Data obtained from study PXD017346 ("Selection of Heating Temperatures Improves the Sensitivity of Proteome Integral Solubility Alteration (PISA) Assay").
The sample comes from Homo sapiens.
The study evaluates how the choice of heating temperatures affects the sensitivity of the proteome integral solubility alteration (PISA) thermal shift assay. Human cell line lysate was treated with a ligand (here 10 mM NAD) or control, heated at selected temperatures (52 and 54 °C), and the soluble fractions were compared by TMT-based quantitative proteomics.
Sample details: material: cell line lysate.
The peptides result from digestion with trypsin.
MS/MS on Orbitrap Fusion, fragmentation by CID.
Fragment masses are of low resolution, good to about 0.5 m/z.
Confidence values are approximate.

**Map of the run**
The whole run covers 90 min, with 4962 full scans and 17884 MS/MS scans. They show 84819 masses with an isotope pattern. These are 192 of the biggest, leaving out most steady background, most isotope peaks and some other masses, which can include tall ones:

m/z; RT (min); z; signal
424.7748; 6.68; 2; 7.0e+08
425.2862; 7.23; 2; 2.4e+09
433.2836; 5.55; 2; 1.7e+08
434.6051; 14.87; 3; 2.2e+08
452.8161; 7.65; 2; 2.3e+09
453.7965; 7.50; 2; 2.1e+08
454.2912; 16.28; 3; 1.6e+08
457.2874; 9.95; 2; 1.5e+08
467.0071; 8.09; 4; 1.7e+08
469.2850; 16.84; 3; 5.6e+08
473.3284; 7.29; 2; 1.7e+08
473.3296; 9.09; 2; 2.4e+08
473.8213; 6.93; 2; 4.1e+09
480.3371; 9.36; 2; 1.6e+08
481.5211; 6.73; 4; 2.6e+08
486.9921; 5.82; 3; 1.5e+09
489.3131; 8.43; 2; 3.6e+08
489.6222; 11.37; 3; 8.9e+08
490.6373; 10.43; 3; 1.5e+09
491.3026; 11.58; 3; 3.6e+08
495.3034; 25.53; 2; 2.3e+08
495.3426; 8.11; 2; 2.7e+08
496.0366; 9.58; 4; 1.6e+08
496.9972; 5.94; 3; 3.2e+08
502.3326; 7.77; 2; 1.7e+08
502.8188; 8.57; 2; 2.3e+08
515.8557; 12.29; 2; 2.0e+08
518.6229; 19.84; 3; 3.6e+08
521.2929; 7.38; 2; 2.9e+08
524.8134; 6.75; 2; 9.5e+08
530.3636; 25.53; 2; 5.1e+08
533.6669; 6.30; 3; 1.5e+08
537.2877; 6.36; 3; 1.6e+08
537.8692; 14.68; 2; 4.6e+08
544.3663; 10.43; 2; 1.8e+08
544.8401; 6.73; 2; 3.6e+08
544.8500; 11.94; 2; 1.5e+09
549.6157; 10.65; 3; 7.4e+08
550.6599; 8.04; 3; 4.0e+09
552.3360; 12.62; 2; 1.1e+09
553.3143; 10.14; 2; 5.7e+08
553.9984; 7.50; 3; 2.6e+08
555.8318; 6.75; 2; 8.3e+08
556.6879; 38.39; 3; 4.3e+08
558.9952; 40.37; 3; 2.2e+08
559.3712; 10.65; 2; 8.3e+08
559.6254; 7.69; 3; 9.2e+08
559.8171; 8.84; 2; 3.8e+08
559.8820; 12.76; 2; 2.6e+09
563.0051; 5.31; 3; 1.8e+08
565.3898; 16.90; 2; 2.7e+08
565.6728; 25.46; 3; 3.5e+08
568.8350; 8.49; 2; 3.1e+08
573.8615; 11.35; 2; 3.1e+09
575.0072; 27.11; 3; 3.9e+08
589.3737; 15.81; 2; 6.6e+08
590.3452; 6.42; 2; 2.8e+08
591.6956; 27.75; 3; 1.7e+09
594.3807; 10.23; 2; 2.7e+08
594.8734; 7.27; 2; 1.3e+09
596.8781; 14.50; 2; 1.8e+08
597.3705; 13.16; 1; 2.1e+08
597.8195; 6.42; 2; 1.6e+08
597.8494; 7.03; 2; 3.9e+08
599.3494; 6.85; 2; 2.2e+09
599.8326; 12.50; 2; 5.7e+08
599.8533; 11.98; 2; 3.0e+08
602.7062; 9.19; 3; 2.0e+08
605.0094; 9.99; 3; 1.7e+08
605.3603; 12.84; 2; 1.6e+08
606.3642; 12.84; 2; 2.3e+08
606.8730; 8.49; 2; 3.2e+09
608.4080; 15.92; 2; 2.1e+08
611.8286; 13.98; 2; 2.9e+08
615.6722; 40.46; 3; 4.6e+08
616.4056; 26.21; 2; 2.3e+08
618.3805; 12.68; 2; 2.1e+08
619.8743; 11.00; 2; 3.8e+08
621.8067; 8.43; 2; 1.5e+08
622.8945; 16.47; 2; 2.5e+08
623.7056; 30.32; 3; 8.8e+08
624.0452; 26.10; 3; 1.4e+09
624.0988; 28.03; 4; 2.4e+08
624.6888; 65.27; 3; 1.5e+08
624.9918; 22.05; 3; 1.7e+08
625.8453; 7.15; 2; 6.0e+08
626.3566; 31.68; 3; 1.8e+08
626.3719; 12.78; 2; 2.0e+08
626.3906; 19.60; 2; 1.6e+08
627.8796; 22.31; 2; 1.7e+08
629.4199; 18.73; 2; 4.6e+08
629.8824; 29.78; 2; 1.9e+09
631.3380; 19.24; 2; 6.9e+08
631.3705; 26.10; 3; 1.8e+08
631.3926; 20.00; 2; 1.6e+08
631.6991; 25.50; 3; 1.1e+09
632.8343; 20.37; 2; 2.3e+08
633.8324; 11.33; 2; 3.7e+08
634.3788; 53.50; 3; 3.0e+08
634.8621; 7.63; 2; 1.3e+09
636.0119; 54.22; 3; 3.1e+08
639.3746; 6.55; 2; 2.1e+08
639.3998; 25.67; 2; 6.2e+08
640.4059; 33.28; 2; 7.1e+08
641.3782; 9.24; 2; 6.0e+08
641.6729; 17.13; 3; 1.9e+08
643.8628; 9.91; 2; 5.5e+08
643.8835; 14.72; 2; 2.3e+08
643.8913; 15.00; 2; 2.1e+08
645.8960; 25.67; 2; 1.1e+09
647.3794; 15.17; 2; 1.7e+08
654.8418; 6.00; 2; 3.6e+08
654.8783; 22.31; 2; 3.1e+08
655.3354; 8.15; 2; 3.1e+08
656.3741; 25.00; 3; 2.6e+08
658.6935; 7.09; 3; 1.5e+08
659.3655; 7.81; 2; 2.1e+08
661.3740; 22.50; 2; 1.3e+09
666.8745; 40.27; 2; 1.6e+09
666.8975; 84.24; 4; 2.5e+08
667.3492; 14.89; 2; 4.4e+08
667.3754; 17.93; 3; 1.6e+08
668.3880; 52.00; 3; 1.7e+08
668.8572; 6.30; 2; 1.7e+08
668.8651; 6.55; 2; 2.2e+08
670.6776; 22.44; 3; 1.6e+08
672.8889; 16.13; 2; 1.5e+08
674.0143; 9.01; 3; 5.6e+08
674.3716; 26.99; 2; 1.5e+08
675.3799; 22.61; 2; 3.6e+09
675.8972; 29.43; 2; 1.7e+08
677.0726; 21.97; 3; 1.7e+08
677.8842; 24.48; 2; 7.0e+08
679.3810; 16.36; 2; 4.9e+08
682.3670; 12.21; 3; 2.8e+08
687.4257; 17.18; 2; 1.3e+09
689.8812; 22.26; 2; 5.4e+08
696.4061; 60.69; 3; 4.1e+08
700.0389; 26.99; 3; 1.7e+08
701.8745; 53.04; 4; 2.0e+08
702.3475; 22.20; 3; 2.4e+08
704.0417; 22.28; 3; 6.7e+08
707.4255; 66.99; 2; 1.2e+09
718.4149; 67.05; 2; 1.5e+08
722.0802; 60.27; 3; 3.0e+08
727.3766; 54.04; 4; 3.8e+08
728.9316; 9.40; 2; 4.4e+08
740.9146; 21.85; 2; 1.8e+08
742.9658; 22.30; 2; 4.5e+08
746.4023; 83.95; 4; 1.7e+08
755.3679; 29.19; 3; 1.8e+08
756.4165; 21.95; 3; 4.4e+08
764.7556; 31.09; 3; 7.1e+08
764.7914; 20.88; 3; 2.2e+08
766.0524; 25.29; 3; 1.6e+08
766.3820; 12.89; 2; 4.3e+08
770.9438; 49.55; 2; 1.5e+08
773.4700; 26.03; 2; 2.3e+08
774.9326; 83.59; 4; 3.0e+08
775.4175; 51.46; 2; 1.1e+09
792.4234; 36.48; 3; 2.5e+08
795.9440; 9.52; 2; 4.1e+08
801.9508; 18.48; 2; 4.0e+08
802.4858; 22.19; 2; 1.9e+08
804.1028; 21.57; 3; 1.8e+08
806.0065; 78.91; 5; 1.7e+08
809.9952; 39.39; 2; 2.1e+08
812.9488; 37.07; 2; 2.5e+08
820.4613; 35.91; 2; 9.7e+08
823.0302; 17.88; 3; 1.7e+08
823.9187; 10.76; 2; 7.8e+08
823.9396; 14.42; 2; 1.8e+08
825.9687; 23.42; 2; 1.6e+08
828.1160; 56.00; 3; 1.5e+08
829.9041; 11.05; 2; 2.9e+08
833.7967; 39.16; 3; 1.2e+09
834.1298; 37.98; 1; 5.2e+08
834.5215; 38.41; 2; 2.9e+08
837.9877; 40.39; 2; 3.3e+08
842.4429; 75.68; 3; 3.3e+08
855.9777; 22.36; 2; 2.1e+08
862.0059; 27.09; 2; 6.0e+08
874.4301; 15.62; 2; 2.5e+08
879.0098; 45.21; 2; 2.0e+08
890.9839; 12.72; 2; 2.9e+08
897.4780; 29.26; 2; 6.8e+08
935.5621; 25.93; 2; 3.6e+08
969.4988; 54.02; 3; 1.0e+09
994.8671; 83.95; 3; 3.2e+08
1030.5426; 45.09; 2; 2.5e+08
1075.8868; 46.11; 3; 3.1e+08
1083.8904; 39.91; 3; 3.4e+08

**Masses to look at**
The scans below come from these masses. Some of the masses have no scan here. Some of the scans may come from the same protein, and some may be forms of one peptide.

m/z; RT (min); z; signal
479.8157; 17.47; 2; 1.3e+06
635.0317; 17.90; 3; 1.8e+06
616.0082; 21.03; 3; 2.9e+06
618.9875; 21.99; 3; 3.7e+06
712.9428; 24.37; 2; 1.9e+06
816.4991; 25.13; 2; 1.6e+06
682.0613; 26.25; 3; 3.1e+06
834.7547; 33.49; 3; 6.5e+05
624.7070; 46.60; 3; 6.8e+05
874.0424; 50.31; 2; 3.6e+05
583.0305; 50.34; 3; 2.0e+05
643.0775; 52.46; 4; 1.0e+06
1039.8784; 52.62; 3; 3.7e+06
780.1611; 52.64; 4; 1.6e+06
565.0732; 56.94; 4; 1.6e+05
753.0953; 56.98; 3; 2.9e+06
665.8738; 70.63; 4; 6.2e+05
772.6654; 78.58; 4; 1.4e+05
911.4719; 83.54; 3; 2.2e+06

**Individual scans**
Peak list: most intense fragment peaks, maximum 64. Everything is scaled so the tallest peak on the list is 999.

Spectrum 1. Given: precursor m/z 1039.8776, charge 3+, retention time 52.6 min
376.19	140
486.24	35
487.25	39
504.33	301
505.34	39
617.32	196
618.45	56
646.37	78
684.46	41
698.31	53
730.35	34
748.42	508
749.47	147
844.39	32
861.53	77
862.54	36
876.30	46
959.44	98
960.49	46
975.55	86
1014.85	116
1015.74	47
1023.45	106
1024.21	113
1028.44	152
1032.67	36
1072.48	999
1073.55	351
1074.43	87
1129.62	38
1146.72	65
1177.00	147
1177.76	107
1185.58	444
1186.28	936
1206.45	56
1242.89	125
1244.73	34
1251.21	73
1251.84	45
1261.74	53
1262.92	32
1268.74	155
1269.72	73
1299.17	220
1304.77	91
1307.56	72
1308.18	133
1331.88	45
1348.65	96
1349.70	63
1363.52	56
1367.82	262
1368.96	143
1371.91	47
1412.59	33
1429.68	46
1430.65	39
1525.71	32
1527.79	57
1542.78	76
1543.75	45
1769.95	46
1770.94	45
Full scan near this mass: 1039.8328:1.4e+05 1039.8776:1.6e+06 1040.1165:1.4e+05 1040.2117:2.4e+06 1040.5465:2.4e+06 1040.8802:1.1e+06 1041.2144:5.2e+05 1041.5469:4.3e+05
Top hit: [TMT6plex]-LTSDPTDIPVVC[Carbamidomethyl]LESDNGNIMIQK[TMT6plex], secure
Ions assigned: [(376.19, "y1"), (486.24, "y2-H2O"), (487.25, "y2-NH3"), (504.33, "y2"), (505.34, "y2 13C"), (617.32, "y3"), (618.45, "y3 13C"), (646.37, "b4"), (748.42, "y4"), (749.47, "y4 13C"), (844.39, "b6"), (861.53, "y5"), (862.54, "y5 13C"), (959.44, "b7"), (960.49, "b7 13C"), (975.55, "y6"), (1023.45, "y16 2+"), (1032.67, "y7"), (1072.48, "b8 or b18 2+"), (1146.72, "y8"), (1177.00, "b20-H2O 2+ or b20-NH3 2+"), (1185.58, "b20 2+"), (1251.21, "b21 2+"), (1261.74, "y9"), (1262.92, "y9 13C"), (1268.74, "b10"), (1269.72, "b10 13C"), (1307.56, "b22 2+"), (1348.65, "y10"), (1367.82, "b11"), (1368.96, "b11 13C"), (1527.79, "b12"), (1769.95, "b14"), (1770.94, "b14 13C")]

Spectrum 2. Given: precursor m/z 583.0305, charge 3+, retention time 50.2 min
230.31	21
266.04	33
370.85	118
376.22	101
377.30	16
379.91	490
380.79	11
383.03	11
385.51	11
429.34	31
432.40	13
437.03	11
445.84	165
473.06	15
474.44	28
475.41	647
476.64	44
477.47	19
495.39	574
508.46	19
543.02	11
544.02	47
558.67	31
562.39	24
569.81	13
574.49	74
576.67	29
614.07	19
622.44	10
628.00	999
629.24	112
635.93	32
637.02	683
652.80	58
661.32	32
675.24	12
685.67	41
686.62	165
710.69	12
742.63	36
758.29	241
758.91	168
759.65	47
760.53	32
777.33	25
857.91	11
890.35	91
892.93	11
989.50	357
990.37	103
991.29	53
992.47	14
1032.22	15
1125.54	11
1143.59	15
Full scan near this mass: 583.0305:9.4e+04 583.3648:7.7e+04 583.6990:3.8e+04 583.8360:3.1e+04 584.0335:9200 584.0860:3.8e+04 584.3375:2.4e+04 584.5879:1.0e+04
Top hit: [TMT6plex]-EASLFIVPSVVK[TMT6plex], secure
Ions assigned: [(370.85, "y5-H2O 2+"), (376.22, "y1"), (377.30, "y1 13C"), (379.91, "y5 2+"), (429.34, "y6 2+"), (445.84, "b6 2+"), (475.41, "y2"), (495.39, "b7 2+"), (544.02, "b8 2+"), (574.49, "y3"), (628.00, "b10-H2O 2+"), (637.02, "b10 2+"), (661.32, "y4"), (686.62, "b11 2+ or y11-NH3 2+"), (758.29, "y5"), (777.33, "b5"), (890.35, "b6"), (989.50, "b7"), (990.37, "b7 13C")]

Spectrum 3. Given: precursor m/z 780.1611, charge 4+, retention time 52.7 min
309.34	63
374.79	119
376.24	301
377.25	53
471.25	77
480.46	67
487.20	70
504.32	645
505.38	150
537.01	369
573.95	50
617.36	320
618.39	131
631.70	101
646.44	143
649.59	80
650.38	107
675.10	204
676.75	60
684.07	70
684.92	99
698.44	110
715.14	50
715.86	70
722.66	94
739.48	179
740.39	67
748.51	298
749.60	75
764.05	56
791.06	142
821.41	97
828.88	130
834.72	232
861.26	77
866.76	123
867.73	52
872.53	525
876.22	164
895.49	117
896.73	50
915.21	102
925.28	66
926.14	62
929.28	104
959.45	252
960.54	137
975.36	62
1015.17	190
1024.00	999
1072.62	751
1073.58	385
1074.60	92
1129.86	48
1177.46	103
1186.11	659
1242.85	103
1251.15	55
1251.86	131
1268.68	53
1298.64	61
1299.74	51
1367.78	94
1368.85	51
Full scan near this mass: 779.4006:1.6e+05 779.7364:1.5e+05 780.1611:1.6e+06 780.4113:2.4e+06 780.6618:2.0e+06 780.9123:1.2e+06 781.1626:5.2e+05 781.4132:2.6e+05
Same neutral mass as scan 1, in a different charge state and at about the same time. The peaks in common include scan 1's b7, b10, b11, b21 2+, y1, y2, y3 and y4.
Top hit: [TMT6plex]-LTSDPTDIPVVC[Carbamidomethyl]LESDNGNIMIQK[TMT6plex], secure
Ions assigned: [(309.34, "y3 2+"), (374.79, "y4 2+"), (376.24, "y1"), (377.25, "y1 13C"), (487.20, "y2-NH3"), (504.32, "y2"), (505.38, "y2 13C"), (537.01, "b8 2+"), (573.95, "y8 2+"), (617.36, "y3"), (646.44, "b4"), (675.10, "y10 2+"), (739.48, "y11 2+"), (748.51, "y4"), (749.60, "y4 13C"), (821.41, "b13 2+"), (876.22, "y13 2+"), (929.28, "b15 2+"), (959.45, "b7"), (960.54, "b7 13C"), (1024.00, "y16 2+"), (1251.15, "b21 2+"), (1268.68, "b10"), (1298.64, "b22-H2O 2+"), (1367.78, "b11"), (1368.85, "b11 13C")]

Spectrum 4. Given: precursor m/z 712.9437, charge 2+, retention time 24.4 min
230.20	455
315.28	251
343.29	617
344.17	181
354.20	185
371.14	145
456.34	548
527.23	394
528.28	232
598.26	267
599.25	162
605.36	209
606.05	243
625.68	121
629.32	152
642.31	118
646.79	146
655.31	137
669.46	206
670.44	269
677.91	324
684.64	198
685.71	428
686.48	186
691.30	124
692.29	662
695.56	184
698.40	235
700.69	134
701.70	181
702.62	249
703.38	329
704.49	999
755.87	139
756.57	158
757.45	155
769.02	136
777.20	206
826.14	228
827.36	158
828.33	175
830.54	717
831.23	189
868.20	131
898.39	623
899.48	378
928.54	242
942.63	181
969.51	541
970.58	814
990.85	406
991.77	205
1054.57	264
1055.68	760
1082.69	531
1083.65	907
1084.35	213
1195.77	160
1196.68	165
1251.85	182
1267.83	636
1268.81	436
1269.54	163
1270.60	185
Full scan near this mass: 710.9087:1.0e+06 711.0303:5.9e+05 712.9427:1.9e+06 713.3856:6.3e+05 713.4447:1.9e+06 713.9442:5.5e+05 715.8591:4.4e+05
Top hit: [TMT6plex]-LIAAAQSGLPVR, secure
Ions assigned: [(315.28, "a1"), (343.29, "b1"), (354.20, "y3-NH3"), (371.14, "y3"), (456.34, "b2"), (527.23, "b3"), (598.26, "b4"), (669.46, "b5"), (756.57, "y7"), (898.39, "y9"), (899.48, "y9 13C"), (969.51, "y10"), (1054.57, "b9"), (1082.69, "y11")]

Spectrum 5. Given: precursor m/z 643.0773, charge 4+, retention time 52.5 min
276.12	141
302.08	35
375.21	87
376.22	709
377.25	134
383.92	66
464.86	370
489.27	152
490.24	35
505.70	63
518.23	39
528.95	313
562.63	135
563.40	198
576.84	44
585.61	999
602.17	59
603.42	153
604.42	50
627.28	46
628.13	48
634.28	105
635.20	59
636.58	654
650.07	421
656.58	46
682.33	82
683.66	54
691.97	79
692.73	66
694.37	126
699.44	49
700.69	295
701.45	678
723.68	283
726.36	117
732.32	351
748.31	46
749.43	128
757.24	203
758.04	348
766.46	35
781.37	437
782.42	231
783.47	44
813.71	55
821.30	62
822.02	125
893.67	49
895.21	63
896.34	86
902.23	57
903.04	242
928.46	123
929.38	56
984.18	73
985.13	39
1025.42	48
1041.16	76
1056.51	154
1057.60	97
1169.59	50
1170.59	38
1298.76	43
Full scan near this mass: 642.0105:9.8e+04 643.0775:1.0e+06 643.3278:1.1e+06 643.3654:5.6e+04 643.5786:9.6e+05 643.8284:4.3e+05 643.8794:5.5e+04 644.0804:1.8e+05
Top hit: [TMT6plex]-SSYDVFQLEFN[Deamidated]DGAYNIK[TMT6plex], favoured
Ions assigned: [(376.22, "y1"), (377.25, "y1 13C"), (383.92, "y4 2+"), (464.86, "b6 2+"), (489.27, "y2"), (490.24, "y2 13C"), (528.95, "b7 2+"), (603.42, "y3"), (604.42, "y3 13C"), (627.28, "y9-H2O 2+"), (636.58, "y9 2+"), (650.07, "b9 2+"), (682.33, "b4"), (691.97, "y10-H2O 2+"), (700.69, "y10 2+"), (723.68, "b10 2+"), (749.43, "y4-NH3"), (757.24, "y11 2+"), (766.46, "y4"), (781.37, "b5"), (782.42, "b5 13C"), (821.30, "y12 2+"), (895.21, "y13 2+"), (928.46, "b6"), (929.38, "b6 13C"), (984.18, "b15 2+"), (1041.16, "b16 2+"), (1056.51, "b7"), (1057.60, "b7 13C"), (1169.59, "b8"), (1170.59, "b8 13C"), (1298.76, "b9")]

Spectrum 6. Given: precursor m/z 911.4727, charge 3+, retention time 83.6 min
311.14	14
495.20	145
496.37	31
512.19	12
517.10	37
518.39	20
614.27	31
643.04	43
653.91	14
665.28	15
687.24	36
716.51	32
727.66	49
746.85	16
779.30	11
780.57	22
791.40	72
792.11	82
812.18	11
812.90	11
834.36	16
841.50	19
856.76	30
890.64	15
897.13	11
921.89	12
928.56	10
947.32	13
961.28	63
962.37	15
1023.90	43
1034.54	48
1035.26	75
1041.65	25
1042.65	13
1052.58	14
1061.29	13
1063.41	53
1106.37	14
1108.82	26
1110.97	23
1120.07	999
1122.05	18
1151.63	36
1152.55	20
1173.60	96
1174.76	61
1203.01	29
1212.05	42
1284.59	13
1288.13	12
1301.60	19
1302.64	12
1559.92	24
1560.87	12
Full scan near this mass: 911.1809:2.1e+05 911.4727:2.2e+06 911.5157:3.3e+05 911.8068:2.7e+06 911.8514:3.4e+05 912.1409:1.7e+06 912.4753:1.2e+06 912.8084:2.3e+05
Top hit: [TMT6plex]-ATLVLNSLQDFQPELFGLPSYE plus a sodium ion in place of a proton (+21.982 Da), site not determined, probable
Ions assigned: [(495.20, "y4"), (496.37, "y4 13C"), (716.51, "b11 2+"), (727.66, "b5"), (780.57, "b12 2+"), (961.28, "b15 2+"), (1034.54, "b16 2+"), (1041.65, "b8"), (1042.65, "b8 13C"), (1120.07, "b18 2+"), (1151.63, "b9-H2O"), (1152.55, "b9-H2O 13C"), (1173.60, "y10"), (1174.76, "y10 13C"), (1301.60, "y11"), (1302.64, "y11 13C"), (1559.92, "b12"), (1560.87, "b12 13C")]

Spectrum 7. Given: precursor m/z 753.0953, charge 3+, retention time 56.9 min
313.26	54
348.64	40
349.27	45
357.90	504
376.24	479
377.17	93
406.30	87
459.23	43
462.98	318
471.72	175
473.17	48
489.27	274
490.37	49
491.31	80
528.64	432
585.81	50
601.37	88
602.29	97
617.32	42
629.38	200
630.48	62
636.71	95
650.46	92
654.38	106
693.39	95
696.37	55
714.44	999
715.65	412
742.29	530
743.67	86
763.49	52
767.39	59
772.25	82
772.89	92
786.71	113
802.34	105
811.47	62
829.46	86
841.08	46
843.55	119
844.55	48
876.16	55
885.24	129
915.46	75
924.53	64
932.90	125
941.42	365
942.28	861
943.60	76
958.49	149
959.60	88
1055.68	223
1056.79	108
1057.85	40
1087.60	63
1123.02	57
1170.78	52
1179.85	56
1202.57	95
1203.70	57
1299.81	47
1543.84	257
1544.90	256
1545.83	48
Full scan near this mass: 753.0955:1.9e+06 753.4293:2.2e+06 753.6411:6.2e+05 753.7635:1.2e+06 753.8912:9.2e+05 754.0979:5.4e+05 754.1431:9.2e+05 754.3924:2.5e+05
Top hit: [TMT6plex]-SAAGIISLLDEDEPQLK[TMT6plex], secure
Ions assigned: [(357.90, "y4 2+"), (376.24, "y1"), (377.17, "y1 13C"), (459.23, "b3"), (462.98, "b8-H2O 2+"), (471.72, "b8 2+"), (489.27, "y2"), (490.37, "y2 13C"), (528.64, "b9 2+"), (585.81, "b10 2+"), (601.37, "a5"), (602.29, "y8 2+"), (617.32, "y3"), (629.38, "b5"), (630.48, "b5 13C"), (650.46, "b11 2+"), (696.37, "y4-H2O"), (714.44, "y4"), (742.29, "b6"), (763.49, "b13-H2O 2+"), (772.89, "b13 2+"), (811.47, "b7-H2O"), (829.46, "b7"), (843.55, "y5"), (844.55, "y5 13C"), (876.16, "b15-H2O 2+"), (885.24, "b15 2+"), (924.53, "b8-H2O"), (941.42, "b16 2+"), (958.49, "y6"), (959.60, "y6 13C"), (1055.68, "b9"), (1056.79, "b9 13C"), (1087.60, "y7"), (1170.78, "b10"), (1202.57, "y8"), (1203.70, "y8 13C"), (1299.81, "b11"), (1543.84, "b13"), (1544.90, "b13 13C")]

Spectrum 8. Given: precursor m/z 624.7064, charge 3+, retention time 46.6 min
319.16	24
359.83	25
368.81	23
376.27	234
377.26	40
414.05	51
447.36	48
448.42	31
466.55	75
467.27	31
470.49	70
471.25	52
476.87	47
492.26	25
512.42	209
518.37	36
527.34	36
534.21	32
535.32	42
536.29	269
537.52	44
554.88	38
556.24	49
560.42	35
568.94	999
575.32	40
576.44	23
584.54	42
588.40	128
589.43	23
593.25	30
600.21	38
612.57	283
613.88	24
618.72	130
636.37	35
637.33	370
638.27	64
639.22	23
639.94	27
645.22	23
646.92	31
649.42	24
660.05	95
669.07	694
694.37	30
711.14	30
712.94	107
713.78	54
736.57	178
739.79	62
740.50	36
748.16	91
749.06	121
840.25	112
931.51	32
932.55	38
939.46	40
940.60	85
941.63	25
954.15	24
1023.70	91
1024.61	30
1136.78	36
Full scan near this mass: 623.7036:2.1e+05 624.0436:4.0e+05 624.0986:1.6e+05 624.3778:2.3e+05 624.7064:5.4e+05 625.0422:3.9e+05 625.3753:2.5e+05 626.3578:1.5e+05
Top hit: [TMT6plex]-QLLPDVGAIVTC[Carbamidomethyl]K[TMT6plex], secure
Ions assigned: [(376.27, "y1"), (377.26, "y1 13C"), (476.87, "b7 2+"), (512.42, "b8 2+"), (536.29, "y2"), (568.94, "b9 2+"), (637.33, "y3"), (638.27, "y3 13C"), (660.05, "b11-H2O 2+"), (669.07, "b11 2+"), (736.57, "y4"), (749.06, "b12 2+ or y12-H2O 2+"), (1023.70, "b8"), (1024.61, "b8 13C"), (1136.78, "b9")]

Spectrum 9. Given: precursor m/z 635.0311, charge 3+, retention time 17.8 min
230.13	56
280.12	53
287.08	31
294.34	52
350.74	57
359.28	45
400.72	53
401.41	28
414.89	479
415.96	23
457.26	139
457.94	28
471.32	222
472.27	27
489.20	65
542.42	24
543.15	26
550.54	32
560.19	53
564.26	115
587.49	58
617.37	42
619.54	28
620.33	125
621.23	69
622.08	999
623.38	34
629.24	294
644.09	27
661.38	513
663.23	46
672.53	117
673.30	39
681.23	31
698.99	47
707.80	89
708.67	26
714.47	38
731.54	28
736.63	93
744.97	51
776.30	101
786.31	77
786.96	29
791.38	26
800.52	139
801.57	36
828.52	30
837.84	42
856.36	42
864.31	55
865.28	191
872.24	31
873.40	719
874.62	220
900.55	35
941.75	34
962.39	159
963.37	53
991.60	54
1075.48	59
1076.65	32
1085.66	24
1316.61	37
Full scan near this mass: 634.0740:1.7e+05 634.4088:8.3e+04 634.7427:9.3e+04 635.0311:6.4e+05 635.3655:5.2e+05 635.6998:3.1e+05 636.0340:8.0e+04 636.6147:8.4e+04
Top hit: [TMT6plex]-K[TMT6plex]LQIWDTAGQER, probable
Ions assigned: [(287.08, "y2-NH3"), (350.74, "b2 2+"), (414.89, "b3 2+"), (471.32, "b4 2+"), (489.20, "y4"), (560.19, "y5"), (564.26, "b5 2+"), (587.49, "b1"), (622.08, "b6 2+"), (629.24, "prec-H2O 3+"), (661.38, "y6"), (672.53, "a2 or b7 2+"), (707.80, "b8 2+"), (736.63, "b9 2+"), (776.30, "y7"), (800.52, "a3 or b10 2+"), (828.52, "b3"), (865.28, "b11 2+"), (941.75, "b4"), (962.39, "y8"), (963.37, "y8 13C"), (1075.48, "y9"), (1076.65, "y9 13C"), (1316.61, "y11")]

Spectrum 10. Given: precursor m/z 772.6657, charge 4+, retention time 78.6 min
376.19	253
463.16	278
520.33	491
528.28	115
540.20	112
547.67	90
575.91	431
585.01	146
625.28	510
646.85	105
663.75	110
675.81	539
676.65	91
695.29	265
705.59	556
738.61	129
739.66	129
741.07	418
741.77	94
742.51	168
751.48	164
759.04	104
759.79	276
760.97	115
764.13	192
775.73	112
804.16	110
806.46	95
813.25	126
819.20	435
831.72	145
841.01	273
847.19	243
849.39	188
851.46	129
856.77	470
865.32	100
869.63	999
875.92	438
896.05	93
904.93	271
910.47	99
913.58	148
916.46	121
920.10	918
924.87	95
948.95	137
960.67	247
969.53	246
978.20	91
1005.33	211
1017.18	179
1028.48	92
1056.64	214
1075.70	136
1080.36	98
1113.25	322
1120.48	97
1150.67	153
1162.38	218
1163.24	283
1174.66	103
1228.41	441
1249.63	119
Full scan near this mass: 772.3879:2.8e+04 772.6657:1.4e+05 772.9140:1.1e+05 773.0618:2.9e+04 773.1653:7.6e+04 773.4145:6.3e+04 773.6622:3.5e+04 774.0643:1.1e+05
Top hit: unknown

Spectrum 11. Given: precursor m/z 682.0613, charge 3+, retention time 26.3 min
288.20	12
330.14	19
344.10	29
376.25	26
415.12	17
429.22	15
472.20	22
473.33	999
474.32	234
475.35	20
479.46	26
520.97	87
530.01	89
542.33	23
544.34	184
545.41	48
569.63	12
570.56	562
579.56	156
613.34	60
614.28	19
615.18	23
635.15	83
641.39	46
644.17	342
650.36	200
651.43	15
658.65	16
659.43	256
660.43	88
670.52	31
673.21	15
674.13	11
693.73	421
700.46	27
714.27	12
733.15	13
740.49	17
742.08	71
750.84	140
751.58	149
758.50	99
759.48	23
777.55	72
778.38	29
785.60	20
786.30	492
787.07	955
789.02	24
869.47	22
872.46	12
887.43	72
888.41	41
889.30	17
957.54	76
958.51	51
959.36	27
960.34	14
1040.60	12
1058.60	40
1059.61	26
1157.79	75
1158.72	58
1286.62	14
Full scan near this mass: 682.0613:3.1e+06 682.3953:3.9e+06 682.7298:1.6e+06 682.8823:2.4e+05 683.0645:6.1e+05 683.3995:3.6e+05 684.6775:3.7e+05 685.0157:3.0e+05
Top hit: [TMT6plex]-AQIASSGLTVEVDAPK[TMT6plex], secure
Ions assigned: [(376.25, "y1"), (473.33, "y2"), (474.32, "y2 13C"), (479.46, "b8 2+"), (520.97, "b9-H2O 2+"), (530.01, "b9 2+"), (542.33, "b3"), (544.34, "y3 or y8 2+"), (570.56, "b10-H2O 2+"), (579.56, "b10 2+"), (613.34, "b4"), (614.28, "b4 13C"), (635.15, "b11-H2O 2+"), (641.39, "y4-H2O"), (644.17, "b11 2+"), (659.43, "y4"), (660.43, "y4 13C"), (693.73, "b12 2+"), (700.46, "b5"), (742.08, "b13-H2O 2+"), (750.84, "b13 2+"), (758.50, "y5"), (777.55, "b14-H2O 2+"), (786.30, "b14 2+"), (869.47, "y6-H2O"), (887.43, "y6"), (888.41, "y6 13C"), (957.54, "b8"), (958.51, "b8 13C"), (1058.60, "b9"), (1059.61, "b9 13C"), (1157.79, "b10"), (1158.72, "b10 13C")]

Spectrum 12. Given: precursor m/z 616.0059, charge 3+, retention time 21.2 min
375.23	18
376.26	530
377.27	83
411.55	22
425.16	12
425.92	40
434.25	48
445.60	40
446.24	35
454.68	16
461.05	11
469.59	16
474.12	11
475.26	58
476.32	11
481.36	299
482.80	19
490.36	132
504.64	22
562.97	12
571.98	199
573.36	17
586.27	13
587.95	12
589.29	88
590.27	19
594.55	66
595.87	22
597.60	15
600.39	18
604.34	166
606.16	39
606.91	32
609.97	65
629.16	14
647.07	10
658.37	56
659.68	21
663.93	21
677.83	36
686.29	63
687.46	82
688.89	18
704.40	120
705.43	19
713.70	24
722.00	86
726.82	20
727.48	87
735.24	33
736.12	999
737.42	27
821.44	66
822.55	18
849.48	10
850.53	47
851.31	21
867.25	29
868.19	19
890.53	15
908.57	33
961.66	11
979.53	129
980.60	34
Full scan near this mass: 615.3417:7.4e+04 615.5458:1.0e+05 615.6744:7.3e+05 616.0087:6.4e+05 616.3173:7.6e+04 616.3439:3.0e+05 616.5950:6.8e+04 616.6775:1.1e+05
Top hit: [TMT6plex]-SIEVYSAYN[Deamidated]NVK[TMT6plex], uncertain; alternatively [TMT6plex]-SIEVYSAYNN[Deamidated]VK[TMT6plex], uncertain
Ions assigned (top candidate): [(376.26, "y1"), (377.27, "y1 13C"), (434.25, "y5 2+"), (475.26, "y2"), (476.32, "y2 13C"), (481.36, "b7-H2O 2+"), (490.36, "b7 2+"), (571.98, "b8 2+"), (589.29, "y3"), (590.27, "y3 13C"), (658.37, "b4"), (687.46, "y4-NH3"), (704.40, "y4"), (705.43, "y4 13C"), (726.82, "b11-H2O 2+"), (736.12, "b11 2+"), (821.44, "b5"), (822.55, "b5 13C"), (908.57, "b6"), (979.53, "b7"), (980.60, "b7 13C")]

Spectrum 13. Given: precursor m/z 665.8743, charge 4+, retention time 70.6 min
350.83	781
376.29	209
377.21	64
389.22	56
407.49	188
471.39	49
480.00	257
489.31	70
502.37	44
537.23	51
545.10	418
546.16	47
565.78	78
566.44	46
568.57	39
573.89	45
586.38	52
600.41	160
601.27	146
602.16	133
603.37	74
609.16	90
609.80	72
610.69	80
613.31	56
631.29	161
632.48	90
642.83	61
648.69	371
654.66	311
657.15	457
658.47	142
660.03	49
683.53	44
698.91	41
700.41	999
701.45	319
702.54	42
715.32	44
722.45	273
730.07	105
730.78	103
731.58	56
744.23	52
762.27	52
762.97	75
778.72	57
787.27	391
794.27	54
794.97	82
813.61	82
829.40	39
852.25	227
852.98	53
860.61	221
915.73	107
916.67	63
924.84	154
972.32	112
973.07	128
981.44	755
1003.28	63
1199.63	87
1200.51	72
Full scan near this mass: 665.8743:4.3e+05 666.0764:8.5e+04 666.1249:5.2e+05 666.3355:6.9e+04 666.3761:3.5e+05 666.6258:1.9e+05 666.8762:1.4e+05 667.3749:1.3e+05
Top hit: [TMT6plex]-IMALGNEDGSIEIFQIPNLK[TMT6plex], secure
Ions assigned: [(350.83, "y4 2+"), (376.29, "y1"), (377.21, "y1 13C"), (407.49, "y5 2+"), (480.00, "b7 2+"), (489.31, "y2"), (545.10, "y7 2+ or b3"), (586.38, "y3-NH3"), (600.41, "b10-H2O 2+"), (609.16, "b10 2+"), (657.15, "b11-H2O 2+"), (658.47, "b4"), (700.41, "y4"), (701.45, "y4 13C"), (715.32, "b5"), (722.45, "y10 2+"), (730.78, "b12 2+"), (787.27, "b13 2+"), (813.61, "y5"), (829.40, "b6"), (852.25, "y13 2+"), (860.61, "b14 2+"), (915.73, "b15-H2O 2+"), (924.84, "b15 2+"), (981.44, "b16 2+"), (1199.63, "b10-H2O"), (1200.51, "b10-H2O 13C")]

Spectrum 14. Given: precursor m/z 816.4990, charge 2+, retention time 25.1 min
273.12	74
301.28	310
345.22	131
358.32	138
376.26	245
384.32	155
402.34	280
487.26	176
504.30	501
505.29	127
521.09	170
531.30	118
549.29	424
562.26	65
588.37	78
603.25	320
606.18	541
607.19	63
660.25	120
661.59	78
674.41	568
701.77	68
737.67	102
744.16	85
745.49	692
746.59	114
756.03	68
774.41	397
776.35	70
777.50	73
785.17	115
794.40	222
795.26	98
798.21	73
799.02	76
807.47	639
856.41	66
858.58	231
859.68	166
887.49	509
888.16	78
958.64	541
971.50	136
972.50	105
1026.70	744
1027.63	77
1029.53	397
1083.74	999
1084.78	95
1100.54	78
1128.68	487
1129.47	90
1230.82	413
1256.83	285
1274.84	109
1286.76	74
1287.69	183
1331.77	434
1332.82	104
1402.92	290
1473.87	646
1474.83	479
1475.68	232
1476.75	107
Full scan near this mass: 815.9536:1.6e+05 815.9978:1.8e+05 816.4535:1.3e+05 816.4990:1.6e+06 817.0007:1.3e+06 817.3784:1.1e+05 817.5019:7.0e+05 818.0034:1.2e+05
Top hit: [TMT6plex]-ATFGPAIAAVQK[TMT6plex], secure
Ions assigned: [(273.12, "a1"), (301.28, "b1"), (358.32, "y1-H2O"), (376.26, "y1"), (384.32, "b2-H2O"), (402.34, "b2"), (487.26, "y2-NH3"), (504.30, "y2"), (505.29, "y2 13C"), (531.30, "b3-H2O"), (549.29, "b3"), (588.37, "b4-H2O"), (603.25, "y3"), (674.41, "y4"), (745.49, "y5"), (746.59, "y5 13C"), (774.41, "b6"), (807.47, "prec-H2O 2+"), (858.58, "y6"), (887.49, "b7"), (958.64, "b8"), (1026.70, "y8"), (1027.63, "y8 13C"), (1029.53, "b9"), (1083.74, "y9"), (1084.78, "y9 13C"), (1128.68, "b10"), (1230.82, "y10"), (1256.83, "b11"), (1331.77, "y11"), (1332.82, "y11 13C")]

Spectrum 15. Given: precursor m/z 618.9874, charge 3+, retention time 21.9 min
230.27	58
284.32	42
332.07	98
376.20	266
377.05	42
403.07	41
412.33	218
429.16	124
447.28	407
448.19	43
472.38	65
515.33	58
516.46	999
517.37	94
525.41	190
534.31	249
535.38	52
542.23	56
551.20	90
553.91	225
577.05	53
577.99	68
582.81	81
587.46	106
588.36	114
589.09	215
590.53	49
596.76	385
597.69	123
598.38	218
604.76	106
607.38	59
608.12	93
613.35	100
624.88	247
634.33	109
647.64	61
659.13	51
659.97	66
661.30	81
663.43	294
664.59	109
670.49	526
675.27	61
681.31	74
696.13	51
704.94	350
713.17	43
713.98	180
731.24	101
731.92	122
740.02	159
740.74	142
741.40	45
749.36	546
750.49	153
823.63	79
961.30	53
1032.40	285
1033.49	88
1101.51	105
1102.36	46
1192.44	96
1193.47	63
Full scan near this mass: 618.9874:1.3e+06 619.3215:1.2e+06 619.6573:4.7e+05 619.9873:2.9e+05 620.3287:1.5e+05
Top hit: [TMT6plex]-YQIDPDAC[Carbamidomethyl]FS[Dehydrated]AK[TMT6plex], favoured
Ions assigned: [(376.20, "y1"), (377.05, "y1 13C"), (412.33, "y5 2+"), (447.28, "y2"), (448.19, "y2 13C"), (472.38, "b6-H2O 2+"), (516.46, "y3 or b7 2+"), (553.91, "y8 2+"), (596.76, "b8 2+"), (613.35, "prec-H2O 3+"), (634.33, "b3"), (661.30, "b9-H2O 2+"), (663.43, "y4"), (664.59, "y4 13C"), (670.49, "b9 2+"), (704.94, "b10 2+"), (731.92, "y11 2+"), (740.74, "b11 2+"), (749.36, "b4"), (750.49, "b4 13C"), (1032.40, "b7"), (1033.49, "b7 13C"), (1192.44, "b8"), (1193.47, "b8 13C")]

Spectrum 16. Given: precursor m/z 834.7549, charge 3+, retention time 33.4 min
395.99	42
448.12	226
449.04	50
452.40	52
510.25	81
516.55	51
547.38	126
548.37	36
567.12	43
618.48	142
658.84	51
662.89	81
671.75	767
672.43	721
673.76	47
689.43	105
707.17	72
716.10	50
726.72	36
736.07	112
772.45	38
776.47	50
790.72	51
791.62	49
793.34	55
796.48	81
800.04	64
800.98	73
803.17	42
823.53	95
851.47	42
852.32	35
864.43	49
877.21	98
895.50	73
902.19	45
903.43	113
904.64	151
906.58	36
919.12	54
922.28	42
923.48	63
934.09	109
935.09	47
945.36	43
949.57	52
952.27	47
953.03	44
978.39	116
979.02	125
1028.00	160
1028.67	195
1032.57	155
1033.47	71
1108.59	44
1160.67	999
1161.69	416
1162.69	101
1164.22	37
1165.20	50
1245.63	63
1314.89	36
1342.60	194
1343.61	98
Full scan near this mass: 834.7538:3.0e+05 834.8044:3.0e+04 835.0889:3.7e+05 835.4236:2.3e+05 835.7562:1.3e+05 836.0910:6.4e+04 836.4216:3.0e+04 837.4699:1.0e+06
Top hit: [TMT6plex]-QIW[Dioxidation]TLEQPPDEAGSAAVC[Carbamidomethyl]LR, probable
Ions assigned: [(448.12, "y3"), (449.04, "y3 13C"), (547.38, "y4"), (548.37, "y4 13C"), (618.48, "y5"), (662.89, "y13-H2O 2+"), (671.75, "y13 2+"), (689.43, "y6 or b3"), (736.07, "y14 2+"), (772.45, "b4-H2O"), (776.47, "y7"), (800.04, "b11 2+"), (903.43, "b5"), (904.64, "y9"), (934.09, "b15-H2O 2+"), (978.39, "b16 2+"), (1028.00, "b17 2+"), (1032.57, "b6"), (1160.67, "b7"), (1161.69, "b7 13C"), (1245.63, "y12"), (1342.60, "y13"), (1343.61, "y13 13C")]

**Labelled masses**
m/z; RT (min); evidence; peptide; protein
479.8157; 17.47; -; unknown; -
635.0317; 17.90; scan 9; [TMT6plex]-K[TMT6plex]LQIWDTAGQER; RAB8A (or a close relative)
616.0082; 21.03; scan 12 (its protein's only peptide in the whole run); [TMT6plex]-SIEVYSAYN[Deamidated]NVK[TMT6plex] (site uncertain); WRNIP1 (rests on one peptide)
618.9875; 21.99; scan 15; [TMT6plex]-YQIDPDAC[Carbamidomethyl]FS[Dehydrated]AK[TMT6plex] (uncertain); VDAC1, if the peptide is right
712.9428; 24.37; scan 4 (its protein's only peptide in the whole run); [TMT6plex]-LIAAAQSGLPVR; REPS2 (rests on one peptide)
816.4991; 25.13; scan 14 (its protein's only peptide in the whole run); [TMT6plex]-ATFGPAIAAVQK[TMT6plex]; DDX12P (or a close relative) (rests on one peptide)
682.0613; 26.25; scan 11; [TMT6plex]-AQIASSGLTVEVDAPK[TMT6plex]; KRT18 (or a close relative)
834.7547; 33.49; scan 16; [TMT6plex]-QIW[Dioxidation]TLEQPPDEAGSAAVC[Carbamidomethyl]LR; FSCN1
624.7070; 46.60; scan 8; [TMT6plex]-QLLPDVGAIVTC[Carbamidomethyl]K[TMT6plex]; EXOSC1
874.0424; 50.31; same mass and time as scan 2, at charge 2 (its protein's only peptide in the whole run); [TMT6plex]-EASLFIVPSVVK[TMT6plex]; KRIT1 (rests on one peptide)
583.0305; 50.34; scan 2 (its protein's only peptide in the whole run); [TMT6plex]-EASLFIVPSVVK[TMT6plex]; KRIT1 (rests on one peptide)
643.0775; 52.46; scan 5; [TMT6plex]-SSYDVFQLEFN[Deamidated]DGAYNIK[TMT6plex] (uncertain); FSCN1, if the peptide is right
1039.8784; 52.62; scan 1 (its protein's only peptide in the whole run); [TMT6plex]-LTSDPTDIPVVC[Carbamidomethyl]LESDNGNIMIQK[TMT6plex]; LAMTOR5 (rests on one peptide)
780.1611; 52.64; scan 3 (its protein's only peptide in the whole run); [TMT6plex]-LTSDPTDIPVVC[Carbamidomethyl]LESDNGNIMIQK[TMT6plex]; LAMTOR5 (rests on one peptide)
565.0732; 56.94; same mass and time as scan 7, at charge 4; [TMT6plex]-SAAGIISLLDEDEPQLK[TMT6plex]; PSMD1
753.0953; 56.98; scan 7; [TMT6plex]-SAAGIISLLDEDEPQLK[TMT6plex]; PSMD1
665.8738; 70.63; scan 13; [TMT6plex]-IMALGNEDGSIEIFQIPNLK[TMT6plex]; GEMIN5
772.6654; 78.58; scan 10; unknown; -
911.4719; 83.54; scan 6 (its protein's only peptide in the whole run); [TMT6plex]-ATLVLNSLQDFQPELFGLPSYE and a sodium ion in place of a proton (+21.982 Da), position not fixed by the fragments; PUDP (rests on one peptide)